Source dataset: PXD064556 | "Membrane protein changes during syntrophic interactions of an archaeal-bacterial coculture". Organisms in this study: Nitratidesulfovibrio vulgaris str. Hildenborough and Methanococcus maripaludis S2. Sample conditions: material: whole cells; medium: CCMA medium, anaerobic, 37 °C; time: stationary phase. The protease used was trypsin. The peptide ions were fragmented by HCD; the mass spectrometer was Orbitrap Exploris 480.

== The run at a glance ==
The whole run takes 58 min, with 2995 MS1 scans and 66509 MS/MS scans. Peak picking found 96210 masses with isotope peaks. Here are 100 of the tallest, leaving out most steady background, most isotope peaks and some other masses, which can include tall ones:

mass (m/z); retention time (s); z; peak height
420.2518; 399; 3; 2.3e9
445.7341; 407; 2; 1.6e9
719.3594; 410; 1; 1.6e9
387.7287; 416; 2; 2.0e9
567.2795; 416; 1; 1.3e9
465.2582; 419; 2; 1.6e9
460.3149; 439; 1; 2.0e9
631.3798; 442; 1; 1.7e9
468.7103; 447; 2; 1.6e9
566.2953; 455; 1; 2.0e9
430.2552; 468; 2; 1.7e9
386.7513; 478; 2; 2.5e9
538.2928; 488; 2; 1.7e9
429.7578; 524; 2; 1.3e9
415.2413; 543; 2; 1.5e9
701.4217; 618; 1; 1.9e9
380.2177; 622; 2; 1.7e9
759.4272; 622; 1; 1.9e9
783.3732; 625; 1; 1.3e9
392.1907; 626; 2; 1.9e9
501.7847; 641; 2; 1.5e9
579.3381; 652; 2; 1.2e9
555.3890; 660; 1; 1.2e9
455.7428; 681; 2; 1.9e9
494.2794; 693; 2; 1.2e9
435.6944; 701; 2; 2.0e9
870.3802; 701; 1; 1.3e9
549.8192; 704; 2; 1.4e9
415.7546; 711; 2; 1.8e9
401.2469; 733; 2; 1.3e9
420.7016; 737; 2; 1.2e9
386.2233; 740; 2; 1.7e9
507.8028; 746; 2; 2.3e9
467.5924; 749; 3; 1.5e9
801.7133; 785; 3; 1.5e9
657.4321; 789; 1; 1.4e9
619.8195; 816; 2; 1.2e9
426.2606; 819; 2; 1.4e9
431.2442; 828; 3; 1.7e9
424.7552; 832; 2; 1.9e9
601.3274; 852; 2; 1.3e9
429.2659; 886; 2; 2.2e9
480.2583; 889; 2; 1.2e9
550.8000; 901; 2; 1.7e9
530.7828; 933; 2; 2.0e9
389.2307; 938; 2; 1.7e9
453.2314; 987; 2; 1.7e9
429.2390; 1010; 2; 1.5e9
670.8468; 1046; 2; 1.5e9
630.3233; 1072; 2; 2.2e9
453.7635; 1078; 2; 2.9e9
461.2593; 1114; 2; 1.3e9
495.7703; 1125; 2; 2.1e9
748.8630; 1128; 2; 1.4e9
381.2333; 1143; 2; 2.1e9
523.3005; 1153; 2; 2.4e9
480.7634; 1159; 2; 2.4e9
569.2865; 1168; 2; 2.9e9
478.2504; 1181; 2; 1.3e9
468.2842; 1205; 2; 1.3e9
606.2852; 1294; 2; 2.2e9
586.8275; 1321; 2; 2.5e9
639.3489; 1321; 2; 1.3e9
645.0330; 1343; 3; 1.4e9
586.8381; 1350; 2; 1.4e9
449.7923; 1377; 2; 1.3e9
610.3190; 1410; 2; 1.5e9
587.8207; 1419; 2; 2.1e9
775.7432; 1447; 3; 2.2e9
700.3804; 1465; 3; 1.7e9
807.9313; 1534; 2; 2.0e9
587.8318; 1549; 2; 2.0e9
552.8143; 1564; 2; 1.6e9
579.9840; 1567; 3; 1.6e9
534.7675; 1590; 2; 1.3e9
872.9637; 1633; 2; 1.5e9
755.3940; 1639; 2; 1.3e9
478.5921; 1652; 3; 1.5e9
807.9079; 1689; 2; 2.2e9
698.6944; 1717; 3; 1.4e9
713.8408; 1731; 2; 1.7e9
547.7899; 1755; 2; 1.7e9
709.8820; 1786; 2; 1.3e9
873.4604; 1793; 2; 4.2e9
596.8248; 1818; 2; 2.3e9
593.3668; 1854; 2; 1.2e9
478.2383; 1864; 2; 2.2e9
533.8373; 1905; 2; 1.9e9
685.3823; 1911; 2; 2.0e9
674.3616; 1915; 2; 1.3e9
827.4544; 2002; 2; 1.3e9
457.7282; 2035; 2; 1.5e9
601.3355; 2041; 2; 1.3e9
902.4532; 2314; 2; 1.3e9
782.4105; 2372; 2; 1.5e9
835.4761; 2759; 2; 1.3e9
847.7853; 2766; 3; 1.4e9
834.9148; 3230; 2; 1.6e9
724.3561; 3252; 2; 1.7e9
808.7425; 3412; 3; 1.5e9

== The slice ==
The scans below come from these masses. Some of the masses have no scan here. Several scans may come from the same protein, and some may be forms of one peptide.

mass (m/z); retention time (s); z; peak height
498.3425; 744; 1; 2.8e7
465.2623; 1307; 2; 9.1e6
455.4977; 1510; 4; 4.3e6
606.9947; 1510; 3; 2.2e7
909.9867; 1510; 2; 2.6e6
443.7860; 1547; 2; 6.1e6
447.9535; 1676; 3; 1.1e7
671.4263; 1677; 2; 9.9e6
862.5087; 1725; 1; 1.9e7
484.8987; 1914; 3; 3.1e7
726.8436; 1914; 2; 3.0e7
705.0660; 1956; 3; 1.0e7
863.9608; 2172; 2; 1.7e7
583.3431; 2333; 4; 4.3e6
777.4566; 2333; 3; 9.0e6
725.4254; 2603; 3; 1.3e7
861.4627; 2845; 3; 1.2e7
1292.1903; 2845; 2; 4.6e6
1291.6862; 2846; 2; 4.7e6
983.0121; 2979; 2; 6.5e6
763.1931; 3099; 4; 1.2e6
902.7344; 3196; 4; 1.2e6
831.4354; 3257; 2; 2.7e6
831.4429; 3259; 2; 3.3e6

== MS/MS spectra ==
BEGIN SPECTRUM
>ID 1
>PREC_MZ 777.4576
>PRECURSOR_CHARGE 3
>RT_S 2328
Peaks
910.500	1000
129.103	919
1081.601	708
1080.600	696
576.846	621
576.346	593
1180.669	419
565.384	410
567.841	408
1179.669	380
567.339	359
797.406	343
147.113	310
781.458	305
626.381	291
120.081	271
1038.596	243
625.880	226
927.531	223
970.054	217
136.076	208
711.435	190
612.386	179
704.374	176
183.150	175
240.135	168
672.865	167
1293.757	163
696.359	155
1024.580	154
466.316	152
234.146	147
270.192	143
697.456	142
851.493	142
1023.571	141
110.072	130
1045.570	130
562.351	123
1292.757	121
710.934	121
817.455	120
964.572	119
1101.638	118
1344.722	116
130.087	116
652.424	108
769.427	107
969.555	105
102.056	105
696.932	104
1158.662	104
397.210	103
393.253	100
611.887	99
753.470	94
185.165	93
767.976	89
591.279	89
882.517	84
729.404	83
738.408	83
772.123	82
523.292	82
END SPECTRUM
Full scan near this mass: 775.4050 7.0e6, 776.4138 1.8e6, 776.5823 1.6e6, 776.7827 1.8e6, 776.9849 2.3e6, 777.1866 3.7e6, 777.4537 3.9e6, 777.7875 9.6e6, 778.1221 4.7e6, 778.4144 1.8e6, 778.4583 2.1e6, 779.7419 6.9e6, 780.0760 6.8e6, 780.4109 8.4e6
Proposed sequence: RLPVVSEEKLVGIITSTDFVK [0.99]
Assignments:
b8	910.500
y1-18	129.103
y10 M+1	1081.601
y10	1080.600
b10^2 M+1	576.846
b10^2	576.346
y11 M+1	1180.669
b5	565.384
b10-18^2 M+1	567.841
y11	1179.669
b10-18^2	567.339
y7	797.406
y1	147.113
b7	781.458
b11^2 M+1	626.381
imm F	120.081
b9	1038.596
b11^2	625.880
b18^2 M+1	970.054
b13^2 M+1	711.435
y12 M+1	1293.757
y6	696.359
y9 M+1	1024.580
b4	466.316
b2	270.192
y9	1023.571
y12	1292.757
b13^2	710.934
y1-17	130.087
b6	652.424
b18^2	969.555
imm E	102.056
y3	393.253
a7	753.470

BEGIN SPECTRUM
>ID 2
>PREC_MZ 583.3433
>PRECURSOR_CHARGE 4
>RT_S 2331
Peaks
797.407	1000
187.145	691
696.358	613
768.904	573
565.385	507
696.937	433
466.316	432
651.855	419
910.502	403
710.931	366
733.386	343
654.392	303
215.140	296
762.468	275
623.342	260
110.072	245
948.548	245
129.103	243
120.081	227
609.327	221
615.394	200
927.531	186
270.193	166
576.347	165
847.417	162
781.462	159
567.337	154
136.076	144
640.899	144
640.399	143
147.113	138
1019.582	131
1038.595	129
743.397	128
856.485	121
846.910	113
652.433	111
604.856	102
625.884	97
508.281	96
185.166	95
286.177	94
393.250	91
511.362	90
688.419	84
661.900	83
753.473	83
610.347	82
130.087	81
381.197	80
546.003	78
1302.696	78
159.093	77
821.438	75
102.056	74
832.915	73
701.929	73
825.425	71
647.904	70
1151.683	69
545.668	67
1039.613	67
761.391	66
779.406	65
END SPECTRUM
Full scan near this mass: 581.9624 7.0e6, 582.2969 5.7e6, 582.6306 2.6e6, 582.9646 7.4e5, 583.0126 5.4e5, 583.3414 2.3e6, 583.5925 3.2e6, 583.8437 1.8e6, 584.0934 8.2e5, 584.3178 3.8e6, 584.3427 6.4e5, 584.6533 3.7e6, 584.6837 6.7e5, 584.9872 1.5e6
Same neutral mass as scan 1, in a different charge state and at about the same time. Recurring here: that scan's b9, b10^2, b11^2, b13^2, y1, y3, y6 and y7.
Proposed sequence: RLPVVSEEKLVGIITSTDFVK [0.99]
Assignments:
y7	797.407
y6	696.358
b5	565.385
b4	466.316
b8	910.502
b13^2	710.931
b12^2	654.392
y1-18	129.103
imm F	120.081
y5	609.327
b2	270.193
b10^2	576.347
b7	781.462
b10-18^2	567.337
y1	147.113
b9	1038.595
b11^2	625.884
y4	508.281
y3	393.250
y1-17	130.087
b15^3 M+1	546.003
imm E	102.056
b13-18^2	701.929
b10	1151.683
b15^3	545.668
Probably mixed in: TLAYGPEAWFGAALRK, charge 3, m/z 584.32; its peaks: b2 215.140, b3 286.177, y6 615.394, y7 762.468, y8 948.548, y9 1019.582, y12 1302.696

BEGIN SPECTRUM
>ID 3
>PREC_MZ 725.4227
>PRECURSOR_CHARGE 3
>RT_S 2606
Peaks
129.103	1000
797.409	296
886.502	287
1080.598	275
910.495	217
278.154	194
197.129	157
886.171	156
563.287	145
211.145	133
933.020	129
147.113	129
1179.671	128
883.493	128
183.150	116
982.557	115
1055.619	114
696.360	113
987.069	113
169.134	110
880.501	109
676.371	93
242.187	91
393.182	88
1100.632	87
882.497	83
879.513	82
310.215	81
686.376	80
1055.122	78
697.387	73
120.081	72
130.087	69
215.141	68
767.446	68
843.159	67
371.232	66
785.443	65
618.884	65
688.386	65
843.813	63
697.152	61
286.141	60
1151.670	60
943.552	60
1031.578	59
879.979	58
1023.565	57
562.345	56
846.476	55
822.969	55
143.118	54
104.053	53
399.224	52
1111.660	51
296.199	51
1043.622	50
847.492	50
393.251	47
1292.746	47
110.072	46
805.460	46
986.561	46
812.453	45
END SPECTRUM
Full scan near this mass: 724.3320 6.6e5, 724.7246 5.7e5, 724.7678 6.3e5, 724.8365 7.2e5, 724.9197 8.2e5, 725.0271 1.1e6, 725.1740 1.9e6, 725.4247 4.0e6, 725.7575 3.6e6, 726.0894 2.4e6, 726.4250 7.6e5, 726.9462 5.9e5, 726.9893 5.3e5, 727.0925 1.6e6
Compared with scan 2, this peptide measures about 156.10 Da lighter. Shared peaks include that scan's y1, y3, y6 and y7. Shifted by that mass: that scan's b4 to 310.215 (b3 here), b9 to 882.497 (b8 here).
Proposed sequence: LPVVSEEKLVGIITSTDFVK [0.99]
Assignments:
y1-18	129.103
y7	797.409
y10	1080.598
y8	910.495
y3^2	197.129
b2	211.145
y17^2	933.020
y1	147.113
y11	1179.671
y16^2	883.493
a2	183.150
y18^2	982.557
y6	696.360
b8	882.497
b3	310.215
imm F	120.081
y1-17	130.087
b11	1151.670
internal PVV	296.199
y3	393.251
y12	1292.746
Probably mixed in: LKELDVNLSKLLREQLSAGLIGIDMK, charge 4, m/z 724.93; its peaks: b2 242.187, y2 278.154, b3 371.232, y3 393.182, y5 563.287, y6 676.371, b7 812.453, y8 846.476

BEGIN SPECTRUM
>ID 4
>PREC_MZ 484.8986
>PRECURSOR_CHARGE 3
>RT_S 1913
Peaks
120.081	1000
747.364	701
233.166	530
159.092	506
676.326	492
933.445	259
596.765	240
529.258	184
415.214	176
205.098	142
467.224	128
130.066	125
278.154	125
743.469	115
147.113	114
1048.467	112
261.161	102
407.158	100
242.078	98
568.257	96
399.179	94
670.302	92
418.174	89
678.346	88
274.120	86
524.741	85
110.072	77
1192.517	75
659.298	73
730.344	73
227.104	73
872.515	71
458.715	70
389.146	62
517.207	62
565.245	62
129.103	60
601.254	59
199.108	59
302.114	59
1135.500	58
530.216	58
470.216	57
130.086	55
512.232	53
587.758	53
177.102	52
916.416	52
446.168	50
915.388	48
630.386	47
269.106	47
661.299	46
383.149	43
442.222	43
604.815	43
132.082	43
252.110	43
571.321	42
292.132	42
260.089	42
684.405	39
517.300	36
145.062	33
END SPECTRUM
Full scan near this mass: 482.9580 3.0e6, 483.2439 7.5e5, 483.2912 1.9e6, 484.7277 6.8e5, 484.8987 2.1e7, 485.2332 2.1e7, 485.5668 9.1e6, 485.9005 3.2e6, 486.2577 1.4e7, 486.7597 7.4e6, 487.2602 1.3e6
Proposed sequence: LFGSDWAFNHMK [0.99]
Assignments:
imm F	120.081
y6	747.364
a2	233.166
imm W	159.092
y5	676.326
y7	933.445
y10^2	596.765
y4	529.258
y3	415.214
internal FG	205.098
y7^2	467.224
y2	278.154
y1	147.113
y8	1048.467
b2	261.161
internal FGSD	407.158
internal GSD-18	242.078
y9^2	568.257
internal FNH	399.179
y11^2	670.302
internal DW-28	274.120
y8^2	524.741
imm H	110.072
y10	1192.517
y5-17	659.298
y6-17	730.344
y7-17^2	458.715
internal SDW	389.146
y1-18	129.103
internal DW	302.114
y9	1135.500
internal AFNH	470.216
y1-17	130.086
y4-17	512.232
y10-18^2	587.758
internal FG-28	177.102
y7-17	916.416
internal GSDW	446.168
internal HM	269.106
y11-18^2	661.299
internal NHM	383.149
internal NH	252.110
internal FGS	292.132
internal GSD	260.089
internal GS	145.062

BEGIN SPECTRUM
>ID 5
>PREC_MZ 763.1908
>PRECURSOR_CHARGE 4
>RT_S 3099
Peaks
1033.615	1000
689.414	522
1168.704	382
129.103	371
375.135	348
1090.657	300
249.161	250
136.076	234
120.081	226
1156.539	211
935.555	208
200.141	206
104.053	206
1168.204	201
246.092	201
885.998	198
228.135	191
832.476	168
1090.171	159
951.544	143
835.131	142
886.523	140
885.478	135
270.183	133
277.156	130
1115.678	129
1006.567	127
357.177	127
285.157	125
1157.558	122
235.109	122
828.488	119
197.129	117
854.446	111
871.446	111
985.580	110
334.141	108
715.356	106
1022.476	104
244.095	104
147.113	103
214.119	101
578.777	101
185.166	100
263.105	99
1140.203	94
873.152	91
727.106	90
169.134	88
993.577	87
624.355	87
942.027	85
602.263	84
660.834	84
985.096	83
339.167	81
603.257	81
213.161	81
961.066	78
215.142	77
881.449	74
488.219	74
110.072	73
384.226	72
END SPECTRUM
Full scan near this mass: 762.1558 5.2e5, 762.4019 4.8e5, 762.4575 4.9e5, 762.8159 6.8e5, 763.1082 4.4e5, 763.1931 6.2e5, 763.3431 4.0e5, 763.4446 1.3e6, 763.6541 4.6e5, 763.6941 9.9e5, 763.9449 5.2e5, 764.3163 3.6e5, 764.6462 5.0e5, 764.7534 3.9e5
Proposed sequence: MNELNIGVLPVVDGEKLIGLITEKDIVK [0.50] or MNELNIGVIPVVDGEKLIGLLTEKDIVK [0.50]
Assignments for the leading candidate:
y19^2	1033.615
y19^3	689.414
y22^2 M+1	1168.704
y1-18	129.103
b3	375.135
y17^2	935.555
internal LN-28	200.141
imm M	104.053
y22^2	1168.204
b2	246.092
internal LN	228.135
y7	832.476
y20^2	1090.171
internal IGV	270.183
y10	1115.678
internal NEL	357.177
internal NIG	285.157
internal PV	197.129
b8	871.446
b6	715.356
internal NE	244.095
y1	147.113
internal VL-28	185.166
y20^3	727.106
internal PV-28	169.134
b5	602.263
y18^2	985.096
internal NEL-18	339.167
internal VL	213.161
internal IT	215.142
b4	488.219
internal NIGV	384.226

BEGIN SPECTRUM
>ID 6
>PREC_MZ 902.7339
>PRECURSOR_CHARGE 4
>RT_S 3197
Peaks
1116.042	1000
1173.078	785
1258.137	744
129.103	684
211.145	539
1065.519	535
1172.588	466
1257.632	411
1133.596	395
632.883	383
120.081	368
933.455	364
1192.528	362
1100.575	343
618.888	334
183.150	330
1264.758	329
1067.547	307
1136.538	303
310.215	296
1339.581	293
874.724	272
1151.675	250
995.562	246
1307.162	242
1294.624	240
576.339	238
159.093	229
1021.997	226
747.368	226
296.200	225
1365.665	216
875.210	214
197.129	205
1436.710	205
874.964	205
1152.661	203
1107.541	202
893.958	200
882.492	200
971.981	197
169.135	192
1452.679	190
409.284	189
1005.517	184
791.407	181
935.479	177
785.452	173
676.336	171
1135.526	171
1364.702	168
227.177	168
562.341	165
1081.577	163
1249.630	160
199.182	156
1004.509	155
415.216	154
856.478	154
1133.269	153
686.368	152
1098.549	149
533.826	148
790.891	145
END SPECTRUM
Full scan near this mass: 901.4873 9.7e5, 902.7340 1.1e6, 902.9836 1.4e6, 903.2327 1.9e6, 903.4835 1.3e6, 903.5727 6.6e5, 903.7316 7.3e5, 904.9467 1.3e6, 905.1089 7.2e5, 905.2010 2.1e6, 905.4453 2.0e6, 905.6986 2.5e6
Against scan 3, this peptide measures about 1433.66 Da heavier. Shared peaks include scan 3's b2, b3, b8 and b11.
Proposed sequence: LPVVSEEKLVGIITSTDFVKLFGSDWAFNHMK [0.99]
Assignments:
y19^2	1116.042
y22^2 M+1	1258.137
y1-18	129.103
b2	211.145
y18^2	1065.519
y20^2	1172.588
y22^2	1257.632
y30^3 M+1	1133.596
b12^2	632.883
imm F	120.081
y7	933.455
y10	1192.528
a2	183.150
b12	1264.758
b3	310.215
y11	1339.581
b11	1151.675
y23^2	1307.162
b11^2	576.339
imm W	159.093
y17^2	1021.997
y6	747.368
internal PVV	296.200
internal PV	197.129
y19-17^2	1107.541
b8	882.492
internal PV-28	169.135
y12	1452.679
b4	409.284
y5	676.336
internal II	227.177
internal II-28	199.182
y3	415.216
y30^3	1133.269
y13^2	790.891

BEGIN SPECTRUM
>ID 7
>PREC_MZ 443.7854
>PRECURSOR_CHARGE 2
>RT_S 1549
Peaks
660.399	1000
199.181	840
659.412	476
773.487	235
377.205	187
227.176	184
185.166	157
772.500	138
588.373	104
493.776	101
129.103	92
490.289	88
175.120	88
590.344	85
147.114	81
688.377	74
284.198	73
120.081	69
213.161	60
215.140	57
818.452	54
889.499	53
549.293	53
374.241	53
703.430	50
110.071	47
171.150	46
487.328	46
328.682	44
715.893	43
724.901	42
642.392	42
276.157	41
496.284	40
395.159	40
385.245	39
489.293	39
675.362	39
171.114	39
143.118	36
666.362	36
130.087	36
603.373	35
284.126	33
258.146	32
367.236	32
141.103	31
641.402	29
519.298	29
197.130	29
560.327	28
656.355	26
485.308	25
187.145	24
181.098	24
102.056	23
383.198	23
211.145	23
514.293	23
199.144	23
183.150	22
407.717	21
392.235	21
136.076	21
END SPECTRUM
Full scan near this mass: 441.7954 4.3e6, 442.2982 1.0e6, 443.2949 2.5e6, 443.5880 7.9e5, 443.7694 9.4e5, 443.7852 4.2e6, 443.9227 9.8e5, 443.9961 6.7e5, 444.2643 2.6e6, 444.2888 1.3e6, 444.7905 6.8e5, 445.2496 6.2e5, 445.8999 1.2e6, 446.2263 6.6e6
Proposed sequence: LIGLITEK [0.50] or LIGLLTEK [0.50]
Assignments for the leading candidate:
y6	660.399
a2	199.181
y7	773.487
y3	377.205
b2	227.176
y1-18	129.103
y4	490.289
y1	147.114
b3	284.198
internal IT	215.140
y2	276.157
internal GLIT	385.245
internal IG	171.114
internal IG-28	143.118
y1-17	130.087
y5	603.373
y2-18	258.146
internal IT-18	197.130
internal IT-28	187.145
imm E	102.056

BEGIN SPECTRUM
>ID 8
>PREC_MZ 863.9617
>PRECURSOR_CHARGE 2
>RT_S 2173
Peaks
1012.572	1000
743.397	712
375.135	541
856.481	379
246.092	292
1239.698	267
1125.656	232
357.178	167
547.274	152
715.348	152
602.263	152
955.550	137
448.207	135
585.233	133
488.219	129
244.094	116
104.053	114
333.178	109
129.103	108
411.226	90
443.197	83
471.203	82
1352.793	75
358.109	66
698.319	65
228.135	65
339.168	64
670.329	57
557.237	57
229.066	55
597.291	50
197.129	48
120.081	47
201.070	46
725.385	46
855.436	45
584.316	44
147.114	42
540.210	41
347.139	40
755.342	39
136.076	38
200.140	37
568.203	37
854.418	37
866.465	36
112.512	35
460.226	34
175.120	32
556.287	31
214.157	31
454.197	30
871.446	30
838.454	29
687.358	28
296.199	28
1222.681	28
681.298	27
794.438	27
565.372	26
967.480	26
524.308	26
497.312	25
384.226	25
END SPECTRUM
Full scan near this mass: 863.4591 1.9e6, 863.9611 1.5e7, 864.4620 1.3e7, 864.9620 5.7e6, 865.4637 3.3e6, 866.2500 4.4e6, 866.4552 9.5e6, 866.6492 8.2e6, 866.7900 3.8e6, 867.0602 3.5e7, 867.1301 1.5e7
Proposed sequence: MNELNIGVLPVVDGEK [0.50] or MNELNIGVIPVVDGEK [0.50]
Assignments for the leading candidate:
y10	1012.572
y7	743.397
b3	375.135
y8	856.481
b2	246.092
y12	1239.698
y11	1125.656
internal NEL	357.178
y5	547.274
b6	715.348
b5	602.263
y9	955.550
y4	448.207
b5-17	585.233
b4	488.219
internal NE	244.094
imm M	104.053
y3	333.178
y1-18	129.103
internal PVVD	411.226
y13	1352.793
b3-17	358.109
b6-17	698.319
internal LN	228.135
internal NEL-18	339.168
b2-17	229.066
internal PVVDGE	597.291
internal PV	197.129
y7-18	725.385
y1	147.114
a3	347.139
b7-17	755.342
internal LN-28	200.140
b8-17	854.418
a4	460.226
b8	871.446
internal PVV	296.199
y12-17	1222.681
internal NIGV	384.226

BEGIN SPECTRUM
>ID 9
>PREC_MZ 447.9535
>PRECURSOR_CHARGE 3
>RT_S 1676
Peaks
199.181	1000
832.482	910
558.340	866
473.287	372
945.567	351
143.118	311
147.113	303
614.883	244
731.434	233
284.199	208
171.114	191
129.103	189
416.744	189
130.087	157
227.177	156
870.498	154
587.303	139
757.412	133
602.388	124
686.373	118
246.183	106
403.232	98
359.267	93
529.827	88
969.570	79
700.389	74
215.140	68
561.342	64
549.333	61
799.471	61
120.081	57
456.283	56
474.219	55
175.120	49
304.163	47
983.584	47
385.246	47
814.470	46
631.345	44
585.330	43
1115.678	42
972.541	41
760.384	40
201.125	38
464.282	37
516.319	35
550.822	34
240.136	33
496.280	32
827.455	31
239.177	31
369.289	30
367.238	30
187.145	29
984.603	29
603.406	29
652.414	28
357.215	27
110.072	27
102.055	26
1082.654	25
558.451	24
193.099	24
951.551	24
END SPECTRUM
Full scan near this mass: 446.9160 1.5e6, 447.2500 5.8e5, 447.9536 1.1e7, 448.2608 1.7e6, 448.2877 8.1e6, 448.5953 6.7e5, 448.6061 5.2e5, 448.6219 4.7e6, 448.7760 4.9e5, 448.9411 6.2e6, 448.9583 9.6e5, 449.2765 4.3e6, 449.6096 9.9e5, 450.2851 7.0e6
Proposed sequence: LIGLITEKDIVK [0.50] or LIGLLTEKDIVK [0.50]
Assignments for the leading candidate:
a2	199.181
y7	832.482
y10^2	558.340
y8^2	473.287
y8	945.567
internal IG-28	143.118
y1	147.113
y11^2	614.883
y6	731.434
b3	284.199
internal IG	171.114
y1-18	129.103
y7^2	416.744
y1-17	130.087
b2	227.177
y5	602.388
y2	246.183
y3	359.267
y9^2	529.827
internal IT	215.140
y10-18^2	549.333
y4-18	456.283
internal TEKD	474.219
b9	983.584
internal GLIT	385.246
y7-18	814.470
y10	1115.678
y8-18^2	464.282
internal IT-28	187.145
y6-18^2	357.215
imm E	102.055

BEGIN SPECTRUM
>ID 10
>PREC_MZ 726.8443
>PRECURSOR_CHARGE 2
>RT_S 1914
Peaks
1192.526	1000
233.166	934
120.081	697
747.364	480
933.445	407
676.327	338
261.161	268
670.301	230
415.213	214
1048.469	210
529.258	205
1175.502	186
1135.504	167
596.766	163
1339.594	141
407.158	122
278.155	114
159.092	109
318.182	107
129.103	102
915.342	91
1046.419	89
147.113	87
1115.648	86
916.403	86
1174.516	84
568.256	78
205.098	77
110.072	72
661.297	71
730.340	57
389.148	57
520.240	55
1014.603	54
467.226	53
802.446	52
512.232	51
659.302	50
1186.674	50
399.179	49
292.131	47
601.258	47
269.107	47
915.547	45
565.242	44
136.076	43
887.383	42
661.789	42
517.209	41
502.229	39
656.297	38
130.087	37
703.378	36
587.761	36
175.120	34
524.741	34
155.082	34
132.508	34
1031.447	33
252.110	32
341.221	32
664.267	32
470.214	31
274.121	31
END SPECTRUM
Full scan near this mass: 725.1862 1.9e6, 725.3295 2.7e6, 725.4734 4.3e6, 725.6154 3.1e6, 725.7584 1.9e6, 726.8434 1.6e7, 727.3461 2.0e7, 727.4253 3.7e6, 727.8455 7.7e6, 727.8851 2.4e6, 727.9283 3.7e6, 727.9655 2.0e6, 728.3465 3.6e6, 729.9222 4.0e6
The same neutral mass as scan 4, in a different charge state and at about the same time. Recurring here: scan 4's y7^2, y8, y8^2, y9, y9^2, y10, y10^2 and y11^2.
Proposed sequence: LFGSDWAFNHMK [0.99]
Assignments:
y10	1192.526
a2	233.166
imm F	120.081
y6	747.364
y7	933.445
y5	676.327
b2	261.161
y11^2	670.301
y3	415.213
y8	1048.469
y4	529.258
y10-17	1175.502
y9	1135.504
y10^2	596.766
y11	1339.594
internal FGSD	407.158
y2	278.155
imm W	159.092
b3	318.182
y1-18	129.103
y1	147.113
y10-18	1174.516
y9^2	568.256
internal FG	205.098
imm H	110.072
y11-18^2	661.297
y6-17	730.340
internal SDW	389.148
b5	520.240
y7^2	467.226
y4-17	512.232
y5-17	659.302
internal FNH	399.179
internal FGS	292.131
internal HM	269.107
y11-17^2	661.789
b5-18	502.229
y1-17	130.087
y10-18^2	587.761
y8^2	524.741
y8-17	1031.447
internal NH	252.110
internal AFNH	470.214
internal FGS-18	274.121
Probably mixed in: GPLATVLVQEGTLR, charge 2, m/z 727.42; its peaks: b2 155.082, y1 175.120, y6 703.378, y7 802.446, y9 1014.603, y10 1115.648

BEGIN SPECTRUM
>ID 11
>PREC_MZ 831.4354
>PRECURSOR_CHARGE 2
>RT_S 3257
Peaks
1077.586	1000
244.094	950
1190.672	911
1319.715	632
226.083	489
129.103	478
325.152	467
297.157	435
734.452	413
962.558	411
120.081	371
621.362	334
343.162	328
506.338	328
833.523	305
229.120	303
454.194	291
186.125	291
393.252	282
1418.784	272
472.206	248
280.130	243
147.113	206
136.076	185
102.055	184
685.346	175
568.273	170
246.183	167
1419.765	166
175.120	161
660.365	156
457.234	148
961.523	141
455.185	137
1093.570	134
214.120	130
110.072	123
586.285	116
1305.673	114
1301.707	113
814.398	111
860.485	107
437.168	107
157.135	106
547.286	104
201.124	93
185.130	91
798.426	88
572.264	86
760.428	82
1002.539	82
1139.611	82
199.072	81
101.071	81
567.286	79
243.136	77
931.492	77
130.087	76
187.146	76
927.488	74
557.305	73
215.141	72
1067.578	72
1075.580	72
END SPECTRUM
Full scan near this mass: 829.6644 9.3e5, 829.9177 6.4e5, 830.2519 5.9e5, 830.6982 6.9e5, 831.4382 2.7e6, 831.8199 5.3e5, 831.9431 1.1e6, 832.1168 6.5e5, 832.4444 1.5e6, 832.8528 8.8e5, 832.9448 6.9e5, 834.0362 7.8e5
Proposed sequence: ENVELDEVIDLFVK [0.90]
Assignments:
y9	1077.586
b2	244.094
y10	1190.672
y11	1319.715
b2-18	226.083
y1-18	129.103
b3-18	325.152
y6	734.452
y8	962.558
imm F	120.081
y5	621.362
b3	343.162
y4	506.338
y7	833.523
internal VE	229.120
b4-18	454.194
internal NV-28	186.125
y3	393.252
y12	1418.784
b4	472.206
y1	147.113
a1	102.055
y2	246.183
y11^2	660.365
internal VELD	457.234
b4-17	455.185
internal NV	214.120
y11-18	1301.707
internal VE-28	201.124
b5-18	567.286
internal EL	243.136
y1-17	130.087
internal EL-28	215.141

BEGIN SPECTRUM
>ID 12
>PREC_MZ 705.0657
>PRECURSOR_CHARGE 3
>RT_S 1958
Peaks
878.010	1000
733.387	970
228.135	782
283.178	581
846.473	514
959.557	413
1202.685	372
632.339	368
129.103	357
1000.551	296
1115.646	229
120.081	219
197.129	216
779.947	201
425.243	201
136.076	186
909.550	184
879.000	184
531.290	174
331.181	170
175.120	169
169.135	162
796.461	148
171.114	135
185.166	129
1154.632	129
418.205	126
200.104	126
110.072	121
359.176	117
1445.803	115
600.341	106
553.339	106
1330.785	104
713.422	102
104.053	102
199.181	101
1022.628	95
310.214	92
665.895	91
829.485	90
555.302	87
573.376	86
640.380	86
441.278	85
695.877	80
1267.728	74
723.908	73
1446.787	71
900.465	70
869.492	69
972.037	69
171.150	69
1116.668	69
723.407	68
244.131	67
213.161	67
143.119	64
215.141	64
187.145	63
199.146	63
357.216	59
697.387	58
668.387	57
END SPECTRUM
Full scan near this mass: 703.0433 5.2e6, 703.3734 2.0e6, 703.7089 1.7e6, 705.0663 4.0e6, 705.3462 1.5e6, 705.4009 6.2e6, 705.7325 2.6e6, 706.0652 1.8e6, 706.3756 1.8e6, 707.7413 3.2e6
Proposed sequence: IGGMPVIDKSGVLITTINER [0.99]
Assignments:
y16^2	878.010
y6	733.387
b3	228.135
y7	846.473
y8	959.557
y11	1202.685
y5	632.339
y19^2	1000.551
y10	1115.646
internal PV	197.129
y14^2	779.947
internal PVID	425.243
y4	531.290
a4	331.181
y1	175.120
internal PV-28	169.135
b2	171.114
internal VI-28	185.166
b12	1154.632
y3	418.205
b4	359.176
y13	1445.803
internal PVIDK	553.339
y12	1330.785
imm M	104.053
internal PVI	310.214
y12^2	665.895
y15^2	829.485
b6	555.302
b13	1267.728
y13^2 M+1	723.908
y16-17^2	869.492
y18^2	972.037
y13^2	723.407
internal DK	244.131
internal VI	213.161
a2	143.119
internal IT	215.141
internal IT-28	187.145
internal IDK	357.216
b7	668.387

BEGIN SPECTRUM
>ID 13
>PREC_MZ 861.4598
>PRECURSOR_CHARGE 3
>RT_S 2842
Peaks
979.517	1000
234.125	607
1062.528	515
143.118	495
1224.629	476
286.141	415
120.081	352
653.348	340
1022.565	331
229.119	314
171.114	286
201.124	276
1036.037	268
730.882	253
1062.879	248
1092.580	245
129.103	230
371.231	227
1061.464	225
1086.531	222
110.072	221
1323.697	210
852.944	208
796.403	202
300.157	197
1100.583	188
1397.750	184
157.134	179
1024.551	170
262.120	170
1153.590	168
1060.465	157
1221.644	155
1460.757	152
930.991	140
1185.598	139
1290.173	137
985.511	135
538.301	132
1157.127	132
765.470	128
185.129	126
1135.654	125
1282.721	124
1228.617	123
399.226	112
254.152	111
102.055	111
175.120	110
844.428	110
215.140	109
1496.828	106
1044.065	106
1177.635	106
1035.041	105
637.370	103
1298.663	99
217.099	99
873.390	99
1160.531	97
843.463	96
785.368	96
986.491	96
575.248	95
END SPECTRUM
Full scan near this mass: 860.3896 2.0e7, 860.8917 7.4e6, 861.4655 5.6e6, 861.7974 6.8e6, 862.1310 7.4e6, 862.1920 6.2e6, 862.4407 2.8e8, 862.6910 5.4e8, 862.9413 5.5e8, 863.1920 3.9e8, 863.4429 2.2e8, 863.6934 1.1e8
Proposed sequence: VEGILTNMDIVDFLGGGSKYNLVK [0.90]
Assignments:
b3	286.141
imm F	120.081
y10	1022.565
b2	229.119
a2	201.124
y19^2	1036.037
y20^2	1092.580
y1-18	129.103
a4	371.231
internal EGI	300.157
y13	1397.750
y18^2	985.511
y11	1135.654
y12	1282.721
b4	399.226
imm E	102.055
y14	1496.828
y22^2	1177.635
Probably mixed in: NFGSWLYHEILEPGVLMHVAESGDKVYTVR, charge 4, m/z 862.44; its peaks: y1 175.120, b2 262.120, y4 538.301, y5 637.370, y6 765.470, y9 1024.551, y10 1153.590, y11 1224.629, y12 1323.697, y13 1460.757

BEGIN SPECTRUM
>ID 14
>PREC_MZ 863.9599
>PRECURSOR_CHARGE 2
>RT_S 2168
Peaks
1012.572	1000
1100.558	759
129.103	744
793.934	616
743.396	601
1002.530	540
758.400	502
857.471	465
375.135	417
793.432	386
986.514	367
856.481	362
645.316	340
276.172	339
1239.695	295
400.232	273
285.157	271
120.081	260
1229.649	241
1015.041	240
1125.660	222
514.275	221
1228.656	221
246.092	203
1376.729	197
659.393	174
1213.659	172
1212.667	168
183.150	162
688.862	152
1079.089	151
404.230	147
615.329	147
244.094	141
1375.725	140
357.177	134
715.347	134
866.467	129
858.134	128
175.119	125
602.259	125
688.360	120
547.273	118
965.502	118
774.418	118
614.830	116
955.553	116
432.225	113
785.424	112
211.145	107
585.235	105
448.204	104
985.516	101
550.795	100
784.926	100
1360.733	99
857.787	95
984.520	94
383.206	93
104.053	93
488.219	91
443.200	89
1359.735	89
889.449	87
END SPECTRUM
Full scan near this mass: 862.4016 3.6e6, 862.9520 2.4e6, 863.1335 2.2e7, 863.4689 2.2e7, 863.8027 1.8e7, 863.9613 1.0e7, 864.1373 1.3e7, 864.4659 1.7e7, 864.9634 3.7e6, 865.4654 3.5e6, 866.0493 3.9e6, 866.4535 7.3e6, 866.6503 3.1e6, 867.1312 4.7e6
Proposed sequence: MNELNIGVLPVVDGEK [0.50] or MNELNIGVIPVVDGEK [0.50]
Assignments for the leading candidate:
y10	1012.572
y1-18	129.103
y7	743.396
b3	375.135
y8	856.481
y12	1239.695
y11	1125.660
b2	246.092
b13-18	1376.729
internal NEL	357.177
b6	715.347
b5	602.259
y5	547.273
y9	955.553
b5-17	585.235
y4	448.204
b9 M+1	985.516
b9	984.520
imm M	104.053
b4	488.219
Probably mixed in: IGNFKVDLDPIFKNEVIMNPQR, charge 3, m/z 863.14; its peaks: y1 175.119, b3 285.157, y3 400.232, b4 432.225, y4 514.275, y5 645.316, b6 659.393, y6 758.400, b7 774.418, y7 857.471, y8 986.514, b9 1002.530, y9 1100.558, b11 1212.667, y10 1228.656, b12 1359.735, y11 1375.725

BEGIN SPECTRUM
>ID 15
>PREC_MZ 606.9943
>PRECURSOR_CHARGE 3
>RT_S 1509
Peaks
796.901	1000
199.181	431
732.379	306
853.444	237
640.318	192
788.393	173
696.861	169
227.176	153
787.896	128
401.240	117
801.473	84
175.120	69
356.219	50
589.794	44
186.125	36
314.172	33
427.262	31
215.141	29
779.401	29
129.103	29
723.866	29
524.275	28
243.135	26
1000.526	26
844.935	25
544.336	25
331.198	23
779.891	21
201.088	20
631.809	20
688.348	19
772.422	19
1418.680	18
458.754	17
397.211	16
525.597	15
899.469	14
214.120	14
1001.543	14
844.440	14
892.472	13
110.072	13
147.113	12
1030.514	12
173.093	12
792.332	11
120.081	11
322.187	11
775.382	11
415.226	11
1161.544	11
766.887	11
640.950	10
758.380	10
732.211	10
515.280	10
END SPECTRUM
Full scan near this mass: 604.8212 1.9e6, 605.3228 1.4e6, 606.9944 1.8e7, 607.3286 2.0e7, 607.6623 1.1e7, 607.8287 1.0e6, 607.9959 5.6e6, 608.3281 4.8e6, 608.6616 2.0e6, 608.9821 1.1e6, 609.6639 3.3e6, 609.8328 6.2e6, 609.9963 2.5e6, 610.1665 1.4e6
Proposed sequence: IIEALTMMDKENVRR [0.99]
Assignments:
y13^2	796.901
a2	199.181
y12^2	732.379
y14^2	853.444
y10^2	640.318
y13-17^2	788.393
y11^2	696.861
b2	227.176
y13-18^2	787.896
y6^2	401.240
y6	801.473
y1	175.120
b3	356.219
y9^2	589.794
internal NV-28	186.125
internal IEA	314.172
b4	427.262
internal LT	215.141
y12-17^2	723.866
y8^2	524.275
internal IE	243.135
y14-17^2	844.935
y4	544.336
internal EA	201.088
y10-17^2	631.809
y11-17^2	688.348
y7^2	458.754
y7-17	899.469
internal NV	214.120
y14-18^2	844.440
y8-17	1030.514
internal EA-28	173.093
y9-17	1161.544

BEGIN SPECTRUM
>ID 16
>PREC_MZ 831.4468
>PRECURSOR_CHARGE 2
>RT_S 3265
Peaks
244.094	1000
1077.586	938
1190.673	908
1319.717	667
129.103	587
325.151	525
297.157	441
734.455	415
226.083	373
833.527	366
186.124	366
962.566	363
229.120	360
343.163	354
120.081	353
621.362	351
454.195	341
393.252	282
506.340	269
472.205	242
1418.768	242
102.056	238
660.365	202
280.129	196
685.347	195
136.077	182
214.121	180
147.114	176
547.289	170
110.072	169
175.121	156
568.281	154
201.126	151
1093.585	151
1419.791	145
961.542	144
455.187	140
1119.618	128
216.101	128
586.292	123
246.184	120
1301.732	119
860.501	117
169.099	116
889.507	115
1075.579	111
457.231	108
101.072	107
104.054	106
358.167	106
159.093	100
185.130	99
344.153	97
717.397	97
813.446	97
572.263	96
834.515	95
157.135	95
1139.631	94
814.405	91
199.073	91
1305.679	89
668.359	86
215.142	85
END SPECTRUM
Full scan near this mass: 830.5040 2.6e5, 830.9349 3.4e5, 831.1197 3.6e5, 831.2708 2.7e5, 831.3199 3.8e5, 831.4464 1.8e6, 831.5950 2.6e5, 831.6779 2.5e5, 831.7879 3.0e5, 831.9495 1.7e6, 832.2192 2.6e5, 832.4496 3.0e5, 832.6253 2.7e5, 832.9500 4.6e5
The same precursor as scan 11 and at about the same time. Recurring here: scan 11's y6, y7, y8, y9, y10, y11, y11^2 and y12.
Proposed sequence: ENVELDEVIDLFVK [0.90]
Assignments:
b2	244.094
y9	1077.586
y10	1190.673
y11	1319.717
y1-18	129.103
b3-18	325.151
y6	734.455
b2-18	226.083
y7	833.527
internal NV-28	186.124
y8	962.566
internal VE	229.120
b3	343.163
imm F	120.081
y5	621.362
b4-18	454.195
y3	393.252
y4	506.340
b4	472.205
y12	1418.768
a1	102.056
y11^2	660.365
internal NV	214.121
y1	147.114
internal VE-28	201.126
b4-17	455.187
a2	216.101
y2	246.184
y11-18	1301.732
internal VELD	457.231

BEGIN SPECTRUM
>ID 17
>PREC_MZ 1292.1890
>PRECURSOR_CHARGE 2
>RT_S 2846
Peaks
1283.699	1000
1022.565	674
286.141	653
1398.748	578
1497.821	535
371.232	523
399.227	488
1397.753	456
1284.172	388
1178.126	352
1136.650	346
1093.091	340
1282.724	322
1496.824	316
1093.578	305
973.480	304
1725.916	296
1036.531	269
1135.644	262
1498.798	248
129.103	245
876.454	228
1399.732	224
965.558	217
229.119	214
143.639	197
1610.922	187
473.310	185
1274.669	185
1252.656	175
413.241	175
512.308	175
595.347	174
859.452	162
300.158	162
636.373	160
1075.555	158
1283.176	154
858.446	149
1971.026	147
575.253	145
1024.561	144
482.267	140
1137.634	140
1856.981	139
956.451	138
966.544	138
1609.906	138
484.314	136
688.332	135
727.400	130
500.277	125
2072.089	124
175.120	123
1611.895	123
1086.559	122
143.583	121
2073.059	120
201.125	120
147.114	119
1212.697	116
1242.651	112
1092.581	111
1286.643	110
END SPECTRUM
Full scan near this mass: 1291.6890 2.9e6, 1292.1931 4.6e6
Proposed sequence: VEGILTNMDIVDFLGGGSKYNLVK with an M+1 precursor [0.99]
Assignments:
y10	1022.565
b3	286.141
y13 M+1	1398.748
y14 M+1	1497.821
a4	371.232
b4	399.227
y13	1397.753
y11 M+1	1136.650
y20^2 M+1	1093.091
y12	1282.724
y14	1496.824
b9	973.480
y11	1135.644
y1-18	129.103
y9	965.558
b2	229.119
y15 M+1	1610.922
y4	473.310
internal EGIL	413.241
b5	512.308
b6-18	595.347
b8 M+1	859.452
internal EGI	300.158
y5	636.373
parent-17^2	1283.176
b8	858.446
b9-17	956.451
y15	1609.906
a5	484.314
b7	727.400
b10	1086.559
a2	201.125
y1	147.114
y20^2	1092.581

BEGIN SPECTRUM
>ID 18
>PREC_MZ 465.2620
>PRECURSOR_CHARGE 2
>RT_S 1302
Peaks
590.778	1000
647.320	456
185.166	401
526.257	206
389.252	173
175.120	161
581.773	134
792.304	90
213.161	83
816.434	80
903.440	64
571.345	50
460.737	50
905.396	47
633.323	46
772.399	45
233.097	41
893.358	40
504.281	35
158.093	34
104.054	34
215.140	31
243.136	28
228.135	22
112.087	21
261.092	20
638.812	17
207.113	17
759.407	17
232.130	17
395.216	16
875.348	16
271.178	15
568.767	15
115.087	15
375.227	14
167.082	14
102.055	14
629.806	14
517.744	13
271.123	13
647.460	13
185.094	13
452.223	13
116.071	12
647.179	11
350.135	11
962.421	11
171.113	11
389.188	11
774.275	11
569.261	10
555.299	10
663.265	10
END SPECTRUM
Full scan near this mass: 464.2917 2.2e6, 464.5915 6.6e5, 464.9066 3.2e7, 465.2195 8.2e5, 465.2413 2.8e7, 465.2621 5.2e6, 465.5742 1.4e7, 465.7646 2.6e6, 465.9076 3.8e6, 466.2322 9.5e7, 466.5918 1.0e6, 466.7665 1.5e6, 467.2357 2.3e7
Compared with scan 12, this peptide measures about 1183.67 Da lighter. Shared peaks include that scan's b2, b3 and b6.
Proposed sequence: IGGMPVIDK [0.90]
Assignments:
y8	816.434
y5	571.345
imm M	104.054
b3	228.135
y7	759.407
y3	375.227
b2	171.113
b6	555.299

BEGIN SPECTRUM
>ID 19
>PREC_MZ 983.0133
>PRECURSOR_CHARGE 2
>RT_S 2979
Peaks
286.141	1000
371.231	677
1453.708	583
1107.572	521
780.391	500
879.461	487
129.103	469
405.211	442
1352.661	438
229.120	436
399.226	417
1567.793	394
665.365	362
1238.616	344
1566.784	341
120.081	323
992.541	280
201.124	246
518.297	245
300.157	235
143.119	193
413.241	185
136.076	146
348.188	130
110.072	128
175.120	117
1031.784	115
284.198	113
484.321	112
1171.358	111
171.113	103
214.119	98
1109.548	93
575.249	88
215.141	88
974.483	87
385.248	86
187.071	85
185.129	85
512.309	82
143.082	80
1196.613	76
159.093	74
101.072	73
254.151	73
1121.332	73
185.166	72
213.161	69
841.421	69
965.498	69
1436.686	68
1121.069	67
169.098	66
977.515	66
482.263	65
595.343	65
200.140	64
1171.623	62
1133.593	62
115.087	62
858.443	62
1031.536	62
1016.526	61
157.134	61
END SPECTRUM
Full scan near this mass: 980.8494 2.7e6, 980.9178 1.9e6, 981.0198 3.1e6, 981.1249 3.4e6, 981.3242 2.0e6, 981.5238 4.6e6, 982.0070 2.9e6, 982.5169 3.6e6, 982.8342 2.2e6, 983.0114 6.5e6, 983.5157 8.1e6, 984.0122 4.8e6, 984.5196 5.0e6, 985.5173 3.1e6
Compared with scan 13, this peptide measures about 617.35 Da lighter. Recurring here: scan 13's b2, b3 and b4. Shifted by that mass: scan 13's y10 to 405.211 (y5 here), y11 to 518.297 (y6 here), y12 to 665.365 (y7 here), y13 to 780.391 (y8 here).
Proposed sequence: VEGILTNMDIVDFLGGGSK [0.99]
Assignments:
b3	286.141
a4	371.231
y14	1453.708
y11	1107.572
y8	780.391
y9	879.461
y1-18	129.103
y5	405.211
y13	1352.661
b2	229.120
b4	399.226
y15 M+1	1567.793
y7	665.365
y12	1238.616
y15	1566.784
imm F	120.081
y10	992.541
a2	201.124
y6	518.297
internal EGI	300.157
internal GI-28	143.119
internal EGIL	413.241
y4	348.188
internal GIL	284.198
internal GI	171.113
internal LT	215.141
internal GILT	385.248
internal EG	187.071
b5	512.309
internal IV-28	185.166
internal IV	213.161
b8-17	841.421
y14-17	1436.686
b6-18	595.343
b8	858.443

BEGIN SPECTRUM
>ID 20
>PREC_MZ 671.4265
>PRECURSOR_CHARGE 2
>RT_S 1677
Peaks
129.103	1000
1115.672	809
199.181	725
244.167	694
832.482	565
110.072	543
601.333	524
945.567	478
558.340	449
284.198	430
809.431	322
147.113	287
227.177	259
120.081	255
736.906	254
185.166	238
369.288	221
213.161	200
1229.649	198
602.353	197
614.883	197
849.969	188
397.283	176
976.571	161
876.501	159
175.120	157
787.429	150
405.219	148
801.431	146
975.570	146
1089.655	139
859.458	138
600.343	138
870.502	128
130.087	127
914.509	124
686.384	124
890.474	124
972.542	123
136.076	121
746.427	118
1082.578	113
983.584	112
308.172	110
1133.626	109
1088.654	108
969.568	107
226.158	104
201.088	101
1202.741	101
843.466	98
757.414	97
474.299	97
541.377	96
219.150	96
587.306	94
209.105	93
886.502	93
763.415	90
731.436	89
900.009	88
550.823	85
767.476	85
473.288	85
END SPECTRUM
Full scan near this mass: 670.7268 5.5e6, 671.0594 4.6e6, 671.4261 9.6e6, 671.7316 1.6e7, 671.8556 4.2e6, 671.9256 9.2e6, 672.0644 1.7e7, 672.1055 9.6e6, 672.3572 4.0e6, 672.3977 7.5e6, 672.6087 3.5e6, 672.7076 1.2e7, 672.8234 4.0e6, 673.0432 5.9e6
Proposed sequence: LIGLITEKDIVK [0.50] or LIGLLTEKDIVK [0.50]
Assignments for the leading candidate:
y1-18	129.103
y10	1115.672
a2	199.181
y7	832.482
y8	945.567
y10^2	558.340
b3	284.198
y1	147.113
b2	227.177
a4	369.288
y11^2	614.883
b4	397.283
y1-17	130.087
b9	983.584
y4	474.299
y6	731.436
y8^2	473.288
Probably mixed in: LVIGHIEGGVLIHAPETVR, charge 3, m/z 670.73; its peaks: y1 175.120, b2 213.161, y5 601.333, y7 809.431, b9 876.501, b10 975.570, b11 1088.654

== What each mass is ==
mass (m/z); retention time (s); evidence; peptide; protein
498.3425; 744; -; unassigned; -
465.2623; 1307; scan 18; IGGMPVIDK; CBS domain (Q6LXU5)
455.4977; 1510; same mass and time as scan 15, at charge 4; IIEALTMMDKENVRR; CBS domain (Q6LXU5)
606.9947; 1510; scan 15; IIEALTMMDKENVRR; CBS domain (Q6LXU5)
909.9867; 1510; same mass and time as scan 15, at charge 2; IIEALTMMDKENVRR; CBS domain (Q6LXU5)
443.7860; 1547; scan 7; LIGLITEK (I or L uncertain); CBS domain (Q6LXU5)
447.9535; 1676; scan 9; LIGLITEKDIVK (I or L uncertain); CBS domain (Q6LXU5)
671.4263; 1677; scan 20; LIGLITEKDIVK (I or L uncertain); CBS domain (Q6LXU5)
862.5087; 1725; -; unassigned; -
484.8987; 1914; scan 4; LFGSDWAFNHMK; CBS domain (Q6LXU5)
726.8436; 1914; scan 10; LFGSDWAFNHMK; CBS domain (Q6LXU5)
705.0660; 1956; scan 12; IGGMPVIDKSGVLITTINER; CBS domain (Q6LXU5)
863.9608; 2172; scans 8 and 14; MNELNIGVLPVVDGEK (I or L uncertain); CBS domain (Q6LXU5)
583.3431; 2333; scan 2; RLPVVSEEKLVGIITSTDFVK; CBS domain (Q6LXU5)
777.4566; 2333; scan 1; RLPVVSEEKLVGIITSTDFVK; CBS domain (Q6LXU5)
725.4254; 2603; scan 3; LPVVSEEKLVGIITSTDFVK; CBS domain (Q6LXU5)
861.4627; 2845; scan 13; VEGILTNMDIVDFLGGGSKYNLVK; CBS domain (Q6LXU5)
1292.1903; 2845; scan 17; VEGILTNMDIVDFLGGGSKYNLVK with an M+1 precursor; CBS domain (Q6LXU5)
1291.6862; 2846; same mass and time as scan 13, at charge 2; VEGILTNMDIVDFLGGGSKYNLVK; CBS domain (Q6LXU5)
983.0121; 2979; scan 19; VEGILTNMDIVDFLGGGSK; CBS domain (Q6LXU5)
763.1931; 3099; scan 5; MNELNIGVLPVVDGEKLIGLITEKDIVK (I or L uncertain); CBS domain (Q6LXU5)
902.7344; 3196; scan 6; LPVVSEEKLVGIITSTDFVKLFGSDWAFNHMK; CBS domain (Q6LXU5)
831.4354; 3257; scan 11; ENVELDEVIDLFVK; CBS domain (Q6LXU5)
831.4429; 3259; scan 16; ENVELDEVIDLFVK; CBS domain (Q6LXU5)

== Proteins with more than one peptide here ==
- Scans 1, 2, 3, 4, 5, 6, 7, 8, 9, 10, 11, 12, 13, 14, 15, 16, 17, 18, 19 and 20: 14 peptides of CBS domain (MMP1252, Q6LXU5, Methanococcus maripaludis). These scans cover residues 21-35, 46-69, 97-110, 113-132, 179-211 and 247-274 of its 279 residues.